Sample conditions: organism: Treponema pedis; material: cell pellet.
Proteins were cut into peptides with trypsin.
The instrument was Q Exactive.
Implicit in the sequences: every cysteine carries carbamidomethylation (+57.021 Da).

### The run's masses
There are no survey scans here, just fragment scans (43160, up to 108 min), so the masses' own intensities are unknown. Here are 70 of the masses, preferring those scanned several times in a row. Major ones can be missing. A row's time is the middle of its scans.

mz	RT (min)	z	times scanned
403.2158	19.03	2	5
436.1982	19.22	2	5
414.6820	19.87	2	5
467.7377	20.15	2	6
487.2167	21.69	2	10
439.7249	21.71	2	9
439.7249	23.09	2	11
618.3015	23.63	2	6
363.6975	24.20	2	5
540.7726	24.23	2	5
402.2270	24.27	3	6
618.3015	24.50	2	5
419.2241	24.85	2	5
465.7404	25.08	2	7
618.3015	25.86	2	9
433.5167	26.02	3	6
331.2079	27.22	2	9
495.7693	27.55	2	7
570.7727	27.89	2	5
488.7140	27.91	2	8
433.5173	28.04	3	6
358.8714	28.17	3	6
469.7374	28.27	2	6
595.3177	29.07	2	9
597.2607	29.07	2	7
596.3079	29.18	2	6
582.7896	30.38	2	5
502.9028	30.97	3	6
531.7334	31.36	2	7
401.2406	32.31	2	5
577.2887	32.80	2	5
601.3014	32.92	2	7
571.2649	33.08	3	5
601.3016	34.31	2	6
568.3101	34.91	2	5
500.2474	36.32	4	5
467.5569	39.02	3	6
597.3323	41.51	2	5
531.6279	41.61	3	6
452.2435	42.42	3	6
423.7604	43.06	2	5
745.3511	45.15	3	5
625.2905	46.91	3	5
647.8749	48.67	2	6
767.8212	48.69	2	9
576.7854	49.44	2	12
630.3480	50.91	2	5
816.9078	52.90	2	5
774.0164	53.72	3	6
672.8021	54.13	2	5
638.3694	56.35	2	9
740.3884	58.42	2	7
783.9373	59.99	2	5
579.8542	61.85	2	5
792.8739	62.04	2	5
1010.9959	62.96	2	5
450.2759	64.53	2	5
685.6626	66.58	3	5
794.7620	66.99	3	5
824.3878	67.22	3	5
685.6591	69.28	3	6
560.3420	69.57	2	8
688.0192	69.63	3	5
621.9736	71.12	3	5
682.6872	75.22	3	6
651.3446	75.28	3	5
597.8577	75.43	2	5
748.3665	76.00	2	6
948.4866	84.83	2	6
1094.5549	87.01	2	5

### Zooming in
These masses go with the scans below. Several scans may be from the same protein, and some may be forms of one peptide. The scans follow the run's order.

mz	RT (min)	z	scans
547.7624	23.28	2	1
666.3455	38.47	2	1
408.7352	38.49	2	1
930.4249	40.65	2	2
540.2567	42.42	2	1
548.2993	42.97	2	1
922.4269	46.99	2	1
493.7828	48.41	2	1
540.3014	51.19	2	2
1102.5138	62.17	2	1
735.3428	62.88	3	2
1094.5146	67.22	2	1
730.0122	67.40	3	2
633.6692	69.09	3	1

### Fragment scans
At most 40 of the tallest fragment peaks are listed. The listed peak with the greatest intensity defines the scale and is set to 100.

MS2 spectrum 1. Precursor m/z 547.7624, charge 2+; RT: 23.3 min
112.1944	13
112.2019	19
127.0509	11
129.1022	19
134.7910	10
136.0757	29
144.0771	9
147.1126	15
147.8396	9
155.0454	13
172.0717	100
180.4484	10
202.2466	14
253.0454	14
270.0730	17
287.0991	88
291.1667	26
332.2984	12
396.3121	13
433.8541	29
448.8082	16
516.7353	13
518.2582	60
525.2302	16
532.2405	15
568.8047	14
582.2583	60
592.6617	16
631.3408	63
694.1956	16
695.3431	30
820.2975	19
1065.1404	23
Putative peptide: NGDIIGSM[+15.9949]SGK (prob. 99%)
Protein: Probable cytosol aminopeptidase (pepA, S5ZYP5, Treponema pedis)
Peaks accounted for: 147.1126 (y1) | 291.1667 (y3) | 525.2302 (y5) | 582.2583 (y6) | 695.3431 (y7) | 172.0717 (b2) | 287.0991 (b3) | 129.1022 (y1-H2O) | 518.2582 (y6-CH4SO) | 631.3408 (y7-CH4SO) | 155.0454 (b2-NH3) | 270.0730 (b3-NH3) | 144.0771 (a2)

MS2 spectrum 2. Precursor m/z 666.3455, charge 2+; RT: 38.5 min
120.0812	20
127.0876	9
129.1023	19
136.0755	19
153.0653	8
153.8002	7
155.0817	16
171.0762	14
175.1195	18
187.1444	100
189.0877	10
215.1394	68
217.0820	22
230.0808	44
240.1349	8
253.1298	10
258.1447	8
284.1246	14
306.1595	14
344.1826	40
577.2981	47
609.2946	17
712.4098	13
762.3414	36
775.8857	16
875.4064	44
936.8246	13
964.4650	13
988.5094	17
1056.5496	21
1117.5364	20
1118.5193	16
Putative peptide: TIEIINTDAEGR (prob. 90%)
Protein: Probable cytosol aminopeptidase (pepA, S5ZYP5, Treponema pedis)
Peaks accounted for: 175.1195 (y1) | 762.3414 (y7) | 988.5094 (y9) | 215.1394 (b2) | 344.1826 (b3) | 187.1444 (a2) | 189.0877 (internal-TD-CO) | 217.0820 (internal-TD)

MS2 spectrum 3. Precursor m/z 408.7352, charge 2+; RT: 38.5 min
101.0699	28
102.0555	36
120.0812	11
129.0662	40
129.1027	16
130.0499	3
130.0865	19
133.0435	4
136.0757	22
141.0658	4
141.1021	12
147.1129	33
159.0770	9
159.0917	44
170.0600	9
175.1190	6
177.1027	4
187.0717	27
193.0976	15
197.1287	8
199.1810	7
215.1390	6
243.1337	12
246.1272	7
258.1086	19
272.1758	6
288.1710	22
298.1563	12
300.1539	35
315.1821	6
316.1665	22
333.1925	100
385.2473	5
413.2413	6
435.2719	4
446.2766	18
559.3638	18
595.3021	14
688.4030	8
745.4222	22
Putative peptide: AGELIWK (prob. 99%)
Protein: Probable cytosol aminopeptidase (pepA, S5ZYP5, Treponema pedis)
Peaks accounted for: 147.1129 (y1) | 333.1925 (y2) | 446.2766 (y3) | 559.3638 (y4) | 688.4030 (y5) | 745.4222 (y6) | 129.0662 (b2) | 258.1086 (b3) | 129.1027 (y1-H2O) | 130.0865 (y1-NH3) | 315.1821 (y2-H2O) | 316.1665 (y2-NH3) | 101.0699 (a2) | 159.0770 (internal-GE-CO) | 187.0717 (internal-GE) | 215.1390 (internal-EL-CO) | 243.1337 (internal-EL) | 300.1539 (internal-GEL) | 413.2413 (internal-GELI) | 102.0555 (immonium E) | 159.0917 (immonium W)

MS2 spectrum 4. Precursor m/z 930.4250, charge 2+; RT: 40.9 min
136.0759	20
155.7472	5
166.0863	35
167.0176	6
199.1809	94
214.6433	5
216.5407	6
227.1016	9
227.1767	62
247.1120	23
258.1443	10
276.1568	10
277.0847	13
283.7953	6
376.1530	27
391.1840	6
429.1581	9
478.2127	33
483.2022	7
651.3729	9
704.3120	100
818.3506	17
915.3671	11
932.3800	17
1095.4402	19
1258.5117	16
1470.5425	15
Putative peptide: LIVM[+15.9949]EYYNNPESDEK (prob. 99%)
Protein: Probable cytosol aminopeptidase (pepA, S5ZYP5, Treponema pedis)
Peaks accounted for: 276.1568 (y2) | 391.1840 (y3) | 478.2127 (y4) | 704.3120 (y6) | 818.3506 (y7) | 932.3800 (y8) | 1095.4402 (y9) | 1258.5117 (y10) | 227.1767 (b2) | 258.1443 (y2-H2O) | 915.3671 (y8-NH3) | 199.1809 (a2) | 227.1016 (internal-PE) | 247.1120 (internal-VM[+15.9949]) | 277.0847 (internal-M[+15.9949]E) | 376.1530 (internal-VM[+15.9949]E) | 429.1581 (internal-PESD) | 136.0759 (immonium Y)

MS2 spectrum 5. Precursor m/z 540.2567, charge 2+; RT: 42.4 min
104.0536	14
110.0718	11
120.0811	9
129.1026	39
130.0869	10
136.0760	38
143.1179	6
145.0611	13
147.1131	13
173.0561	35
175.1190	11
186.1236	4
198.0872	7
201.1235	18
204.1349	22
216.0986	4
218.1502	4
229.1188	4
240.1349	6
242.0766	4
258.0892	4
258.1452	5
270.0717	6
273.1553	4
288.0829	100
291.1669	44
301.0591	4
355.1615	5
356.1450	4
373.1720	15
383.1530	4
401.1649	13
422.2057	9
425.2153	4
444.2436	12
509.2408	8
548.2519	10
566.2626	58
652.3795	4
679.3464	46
Putative peptide: N[+0.9840]GDIIGSMSGK (prob. 99%)
Protein: Probable cytosol aminopeptidase (pepA, S5ZYP5, Treponema pedis)
Peaks accounted for: 147.1131 (y1) | 204.1349 (y2) | 291.1669 (y3) | 422.2057 (y4) | 509.2408 (y5) | 566.2626 (y6) | 679.3464 (y7) | 173.0561 (b2) | 288.0829 (b3) | 401.1649 (b4) | 129.1026 (y1-H2O) | 130.0869 (y1-NH3) | 186.1236 (y2-H2O) | 273.1553 (y3-H2O) | 548.2519 (y6-H2O) | 270.0717 (b3-H2O) | 383.1530 (b4-H2O) | 145.0611 (a2) | 373.1720 (a4) | 201.1235 (internal-DI-CO) | 229.1188 (internal-DI) | 240.1349 (internal-IGS-H2O) | 258.1452 (internal-IGS) | 104.0536 (immonium M)

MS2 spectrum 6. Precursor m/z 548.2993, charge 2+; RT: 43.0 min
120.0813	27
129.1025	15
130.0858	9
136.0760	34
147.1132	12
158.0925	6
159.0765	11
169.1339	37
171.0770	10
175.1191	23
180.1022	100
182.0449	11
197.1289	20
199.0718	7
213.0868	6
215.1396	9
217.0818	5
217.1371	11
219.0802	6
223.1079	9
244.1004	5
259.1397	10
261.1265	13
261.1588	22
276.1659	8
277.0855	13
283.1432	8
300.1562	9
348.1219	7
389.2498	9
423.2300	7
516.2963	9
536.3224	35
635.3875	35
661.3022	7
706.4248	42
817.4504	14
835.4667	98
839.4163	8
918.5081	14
Putative peptide: LM[+15.9949]EAVFLTR (prob. 99%)
Protein: Probable cytosol aminopeptidase (pepA, S5ZYP5, Treponema pedis)
Peaks accounted for: 175.1191 (y1) | 276.1659 (y2) | 389.2498 (y3) | 536.3224 (y4) | 635.3875 (y5) | 706.4248 (y6) | 835.4667 (y7) | 261.1265 (b2) | 158.0925 (y1-NH3) | 259.1397 (y2-NH3) | 817.4504 (y7-H2O) | 918.5081 (y8-CH4SO) | 197.1289 (b2-CH4SO) | 516.2963 (p-CH4SO²⁺) | 215.1396 (internal-LT) | 261.1588 (internal-FL) | 277.0855 (internal-M[+15.9949]E) | 300.1562 (internal-EAV) | 348.1219 (internal-M[+15.9949]EA) | 120.0813 (immonium F)

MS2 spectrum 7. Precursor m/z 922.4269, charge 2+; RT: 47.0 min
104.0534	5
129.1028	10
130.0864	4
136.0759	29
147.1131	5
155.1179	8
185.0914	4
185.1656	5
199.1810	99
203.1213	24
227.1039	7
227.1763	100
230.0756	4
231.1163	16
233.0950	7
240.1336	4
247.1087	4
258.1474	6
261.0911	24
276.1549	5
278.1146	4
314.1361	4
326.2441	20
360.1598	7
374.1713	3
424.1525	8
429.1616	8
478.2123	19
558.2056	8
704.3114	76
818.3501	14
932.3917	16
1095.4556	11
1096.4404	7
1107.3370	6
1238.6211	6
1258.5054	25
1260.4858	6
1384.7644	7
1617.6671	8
Compared with scan 4, the neutral mass is about 16.00 Da lighter. Shared peaks include scan 4's b2, y2, y4, y6, y7, y8 and y9.
Putative peptide: LIVMEYYNNPESDEK (prob. 99%)
Protein: Probable cytosol aminopeptidase (pepA, S5ZYP5, Treponema pedis)
Peaks accounted for: 147.1131 (y1) | 276.1549 (y2) | 478.2123 (y4) | 704.3114 (y6) | 818.3501 (y7) | 932.3917 (y8) | 1095.4556 (y9) | 1617.6671 (y13) | 227.1763 (b2) | 326.2441 (b3) | 129.1028 (y1-H2O) | 130.0864 (y1-NH3) | 258.1474 (y2-H2O) | 199.1810 (a2) | 203.1213 (internal-VM-CO) | 227.1039 (internal-PE) | 231.1163 (internal-VM) | 233.0950 (internal-ME-CO) | 261.0911 (internal-ME) | 278.1146 (internal-YN) | 314.1361 (internal-PES) | 360.1598 (internal-VME) | 424.1525 (internal-MEY) | 429.1616 (internal-PESD) | 558.2056 (internal-PESDE) | 104.0534 (immonium M) | 136.0759 (immonium Y)

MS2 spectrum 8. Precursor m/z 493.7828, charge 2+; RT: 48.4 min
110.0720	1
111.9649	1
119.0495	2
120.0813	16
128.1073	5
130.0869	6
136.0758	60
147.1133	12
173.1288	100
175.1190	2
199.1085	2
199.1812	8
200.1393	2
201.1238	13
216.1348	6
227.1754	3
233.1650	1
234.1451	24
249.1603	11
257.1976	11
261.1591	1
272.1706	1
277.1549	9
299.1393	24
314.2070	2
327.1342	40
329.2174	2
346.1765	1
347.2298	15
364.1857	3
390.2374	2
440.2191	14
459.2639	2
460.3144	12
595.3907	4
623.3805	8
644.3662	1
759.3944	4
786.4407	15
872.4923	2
Putative peptide: SLYYLLSK (prob. 99%)
Protein: Probable cytosol aminopeptidase (pepA, S5ZYP5, Treponema pedis)
Peaks accounted for: 147.1133 (y1) | 234.1451 (y2) | 347.2298 (y3) | 460.3144 (y4) | 623.3805 (y5) | 786.4407 (y6) | 201.1238 (b2) | 364.1857 (b3) | 130.0869 (y1-NH3) | 216.1348 (y2-H2O) | 329.2174 (y3-H2O) | 346.1765 (b3-H2O) | 173.1288 (a2) | 199.1812 (internal-LL-CO) | 227.1754 (internal-LL) | 249.1603 (internal-LY-CO) | 277.1549 (internal-LY) | 299.1393 (internal-YY-CO) | 314.2070 (internal-LLS) | 327.1342 (internal-YY) | 390.2374 (internal-YLL) | 440.2191 (internal-LYY) | 136.0758 (immonium Y)

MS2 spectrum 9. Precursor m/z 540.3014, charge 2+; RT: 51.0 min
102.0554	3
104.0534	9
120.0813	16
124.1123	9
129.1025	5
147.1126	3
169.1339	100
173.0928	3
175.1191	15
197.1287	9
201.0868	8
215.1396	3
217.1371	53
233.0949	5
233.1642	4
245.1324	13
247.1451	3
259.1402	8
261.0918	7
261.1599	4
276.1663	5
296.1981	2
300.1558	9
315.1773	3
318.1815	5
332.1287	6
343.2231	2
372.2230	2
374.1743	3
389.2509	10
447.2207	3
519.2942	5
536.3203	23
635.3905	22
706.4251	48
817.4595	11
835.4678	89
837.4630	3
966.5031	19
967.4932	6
Relative to scan 6, this peptide measures about 16.00 Da lighter. The peaks in common include scan 6's y1, y2, y3, y4, y5, y6 and y7. Moved by the same mass: that scan's b2 to 245.1324.
Putative peptide: LMEAVFLTR (prob. 99%)
Protein: Probable cytosol aminopeptidase (pepA, S5ZYP5, Treponema pedis)
Peaks accounted for: 175.1191 (y1) | 276.1663 (y2) | 389.2509 (y3) | 536.3203 (y4) | 635.3905 (y5) | 706.4251 (y6) | 835.4678 (y7) | 966.5031 (y8) | 245.1324 (b2) | 374.1743 (b3) | 259.1402 (y2-NH3) | 372.2230 (y3-NH3) | 519.2942 (y4-NH3) | 817.4595 (y7-H2O) | 217.1371 (a2) | 173.0928 (internal-EA-CO) | 197.1287 (internal-LT-H2O) | 201.0868 (internal-EA) | 215.1396 (internal-LT) | 233.0949 (internal-ME-CO) | 233.1642 (internal-FL-CO) | 247.1451 (internal-VF) | 261.0918 (internal-ME) | 261.1599 (internal-FL) | 300.1558 (internal-EAV) | 318.1815 (internal-AVF) | 332.1287 (internal-MEA) | 447.2207 (internal-EAVF) | 102.0554 (immonium E) | 104.0534 (immonium M) | 120.0813 (immonium F)

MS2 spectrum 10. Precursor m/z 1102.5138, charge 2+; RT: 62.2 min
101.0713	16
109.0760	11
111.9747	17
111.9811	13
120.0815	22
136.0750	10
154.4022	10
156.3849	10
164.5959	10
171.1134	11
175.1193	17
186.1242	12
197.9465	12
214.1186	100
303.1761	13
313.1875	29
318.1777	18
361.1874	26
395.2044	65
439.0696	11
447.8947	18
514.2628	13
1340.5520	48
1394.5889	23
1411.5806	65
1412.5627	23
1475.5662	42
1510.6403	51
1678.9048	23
Putative peptide: VNVFAVVASCENM[+15.9949]ISGDGYR (prob. 90%)
Protein: Probable cytosol aminopeptidase (pepA, S5ZYP5, Treponema pedis)
Peaks accounted for: 175.1193 (y1) | 395.2044 (y3) | 214.1186 (b2) | 313.1875 (b3) | 1340.5520 (y12-CH4SO) | 514.2628 (b5-NH3) | 186.1242 (a2) | 171.1134 (internal-AV) | 361.1874 (internal-NVF) | 120.0815 (immonium F) | 136.0750 (immonium Y)

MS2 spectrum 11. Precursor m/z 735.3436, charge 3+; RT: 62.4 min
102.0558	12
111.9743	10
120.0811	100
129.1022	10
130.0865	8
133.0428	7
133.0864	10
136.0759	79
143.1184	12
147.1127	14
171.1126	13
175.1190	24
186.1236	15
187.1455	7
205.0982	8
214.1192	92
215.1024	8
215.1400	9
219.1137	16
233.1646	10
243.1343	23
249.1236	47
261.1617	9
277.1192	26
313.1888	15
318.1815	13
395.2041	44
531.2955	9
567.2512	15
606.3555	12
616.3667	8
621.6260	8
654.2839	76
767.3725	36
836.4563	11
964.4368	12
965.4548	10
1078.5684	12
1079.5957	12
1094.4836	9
Same neutral mass as scan 10, at another charge and at about the same time. Shared peaks include scan 10's b2, b3, y1 and y3.
Putative peptide: VNVFAVVASCENM[+15.9949]ISGDGYR (prob. 90%)
Protein: Probable cytosol aminopeptidase (pepA, S5ZYP5, Treponema pedis)
Peaks accounted for: 175.1190 (y1) | 395.2041 (y3) | 567.2512 (y5) | 654.2839 (y6) | 767.3725 (y7) | 214.1192 (b2) | 313.1888 (b3) | 531.2955 (b5) | 186.1236 (a2) | 143.1184 (internal-AV-CO) | 171.1126 (internal-AV) | 219.1137 (internal-FA) | 318.1815 (internal-VFA) | 102.0558 (immonium E) | 120.0811 (immonium F) | 133.0428 (immonium C(cam)) | 136.0759 (immonium Y)

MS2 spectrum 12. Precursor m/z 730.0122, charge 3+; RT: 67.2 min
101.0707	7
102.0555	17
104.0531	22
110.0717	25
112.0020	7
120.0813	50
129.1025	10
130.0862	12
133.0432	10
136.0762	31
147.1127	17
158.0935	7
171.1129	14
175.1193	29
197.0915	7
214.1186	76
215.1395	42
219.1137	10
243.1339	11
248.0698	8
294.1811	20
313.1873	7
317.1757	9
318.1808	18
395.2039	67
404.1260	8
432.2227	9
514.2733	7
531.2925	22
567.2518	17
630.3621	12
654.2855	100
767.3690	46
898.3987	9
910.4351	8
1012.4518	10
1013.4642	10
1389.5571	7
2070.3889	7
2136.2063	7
Against scan 11, the neutral mass is about 15.99 Da lighter. Recurring here: scan 11's b2, b3, b5, y1, y3, y5, y6 and y7.
Putative peptide: VNVFAVVASCENMISGDGYR (prob. 99%)
Protein: Probable cytosol aminopeptidase (pepA, S5ZYP5, Treponema pedis)
Peaks accounted for: 175.1193 (y1) | 395.2039 (y3) | 567.2518 (y5) | 654.2855 (y6) | 767.3690 (y7) | 1012.4518 (y9) | 214.1186 (b2) | 313.1873 (b3) | 531.2925 (b5) | 630.3621 (b6) | 158.0935 (y1-NH3) | 197.0915 (b2-NH3) | 171.1129 (internal-AV) | 219.1137 (internal-FA) | 248.0698 (internal-SC) | 318.1808 (internal-VFA) | 404.1260 (internal-CEN) | 432.2227 (internal-NVFA) | 102.0555 (immonium E) | 104.0531 (immonium M) | 120.0813 (immonium F) | 133.0432 (immonium C(cam)) | 136.0762 (immonium Y) | 1013.4642 (y9 isotope)

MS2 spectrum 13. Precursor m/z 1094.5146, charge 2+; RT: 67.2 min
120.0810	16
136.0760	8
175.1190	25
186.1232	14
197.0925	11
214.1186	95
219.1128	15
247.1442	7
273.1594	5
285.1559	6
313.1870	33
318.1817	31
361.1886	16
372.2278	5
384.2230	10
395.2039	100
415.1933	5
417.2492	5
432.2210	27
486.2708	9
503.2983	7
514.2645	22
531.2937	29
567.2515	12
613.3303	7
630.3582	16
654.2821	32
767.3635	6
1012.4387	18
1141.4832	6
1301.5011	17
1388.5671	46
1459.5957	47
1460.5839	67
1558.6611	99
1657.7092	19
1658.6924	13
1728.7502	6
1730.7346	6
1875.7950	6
The same neutral mass as scan 12, in a different charge state and at about the same time. Shared peaks include scan 12's b5, b6, y1, y3, y5, y6, y7 and y9.
Putative peptide: VNVFAVVASCENMISGDGYR (prob. 99%)
Protein: Probable cytosol aminopeptidase (pepA, S5ZYP5, Treponema pedis)
Peaks accounted for: 175.1190 (y1) | 395.2039 (y3) | 567.2515 (y5) | 654.2821 (y6) | 767.3635 (y7) | 1012.4387 (y9) | 1141.4832 (y10) | 1301.5011 (y11) | 1388.5671 (y12) | 1459.5957 (y13) | 1558.6611 (y14) | 1657.7092 (y15) | 1728.7502 (y16) | 214.1186 (b2) | 313.1870 (b3) | 531.2937 (b5) | 630.3582 (b6) | 197.0925 (b2-NH3) | 514.2645 (b5-NH3) | 613.3303 (b6-NH3) | 186.1232 (a2) | 503.2983 (a5) | 219.1128 (internal-FA) | 247.1442 (internal-VF) | 318.1817 (internal-VFA) | 361.1886 (internal-NVF) | 417.2492 (internal-VFAV) | 432.2210 (internal-NVFA) | 120.0810 (immonium F) | 136.0760 (immonium Y)

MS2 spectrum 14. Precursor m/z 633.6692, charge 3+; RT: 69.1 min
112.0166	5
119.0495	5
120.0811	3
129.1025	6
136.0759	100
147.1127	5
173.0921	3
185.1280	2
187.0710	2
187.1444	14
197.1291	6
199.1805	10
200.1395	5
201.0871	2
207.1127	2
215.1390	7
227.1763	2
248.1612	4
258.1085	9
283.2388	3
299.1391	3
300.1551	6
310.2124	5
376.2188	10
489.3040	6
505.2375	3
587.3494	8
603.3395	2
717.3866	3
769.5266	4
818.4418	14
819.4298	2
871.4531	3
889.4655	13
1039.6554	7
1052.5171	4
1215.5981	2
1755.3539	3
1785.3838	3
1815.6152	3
Putative peptide: LTLADAVYYATNNLGATK (prob. 99%)
Protein: Probable cytosol aminopeptidase (pepA, S5ZYP5, Treponema pedis)
Peaks accounted for: 147.1127 (y1) | 248.1612 (y2) | 376.2188 (y4) | 489.3040 (y5) | 603.3395 (y6) | 717.3866 (y7) | 818.4418 (y8) | 889.4655 (y9) | 1052.5171 (y10) | 1215.5981 (y11) | 215.1390 (b2) | 129.1025 (y1-H2O) | 871.4531 (y9-H2O) | 197.1291 (b2-H2O) | 310.2124 (b3-H2O) | 187.1444 (a2) | 173.0921 (internal-AT) | 185.1280 (internal-LA) | 187.0710 (internal-AD) | 258.1085 (internal-ADA) | 300.1551 (internal-LAD) | 136.0759 (immonium Y)

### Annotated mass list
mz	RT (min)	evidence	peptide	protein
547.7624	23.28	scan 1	NGDIIGSM[+15.9949]SGK	pepA
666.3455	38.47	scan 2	TIEIINTDAEGR	pepA
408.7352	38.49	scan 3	AGELIWK	pepA
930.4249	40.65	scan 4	LIVM[+15.9949]EYYNNPESDEK	pepA
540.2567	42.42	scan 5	N[+0.9840]GDIIGSMSGK	pepA
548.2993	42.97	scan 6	LM[+15.9949]EAVFLTR	pepA
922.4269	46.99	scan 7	LIVMEYYNNPESDEK	pepA
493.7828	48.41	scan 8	SLYYLLSK	pepA
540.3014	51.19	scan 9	LMEAVFLTR	pepA
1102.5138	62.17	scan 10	VNVFAVVASCENM[+15.9949]ISGDGYR	pepA
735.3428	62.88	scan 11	VNVFAVVASCENM[+15.9949]ISGDGYR	pepA
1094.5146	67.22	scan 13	VNVFAVVASCENMISGDGYR	pepA
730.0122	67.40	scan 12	VNVFAVVASCENMISGDGYR	pepA
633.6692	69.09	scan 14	LTLADAVYYATNNLGATK	pepA

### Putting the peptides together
- Scans 1, 2, 3, 4, 5, 6, 7, 8, 9, 10, 11, 12, 13 and 14: 8 peptides of Probable cytosol aminopeptidase (pepA, S5ZYP5, Treponema pedis). These scans cover residues 155-163, 222-236, 286-346, 386-392 and 467-474 of its 476 residues.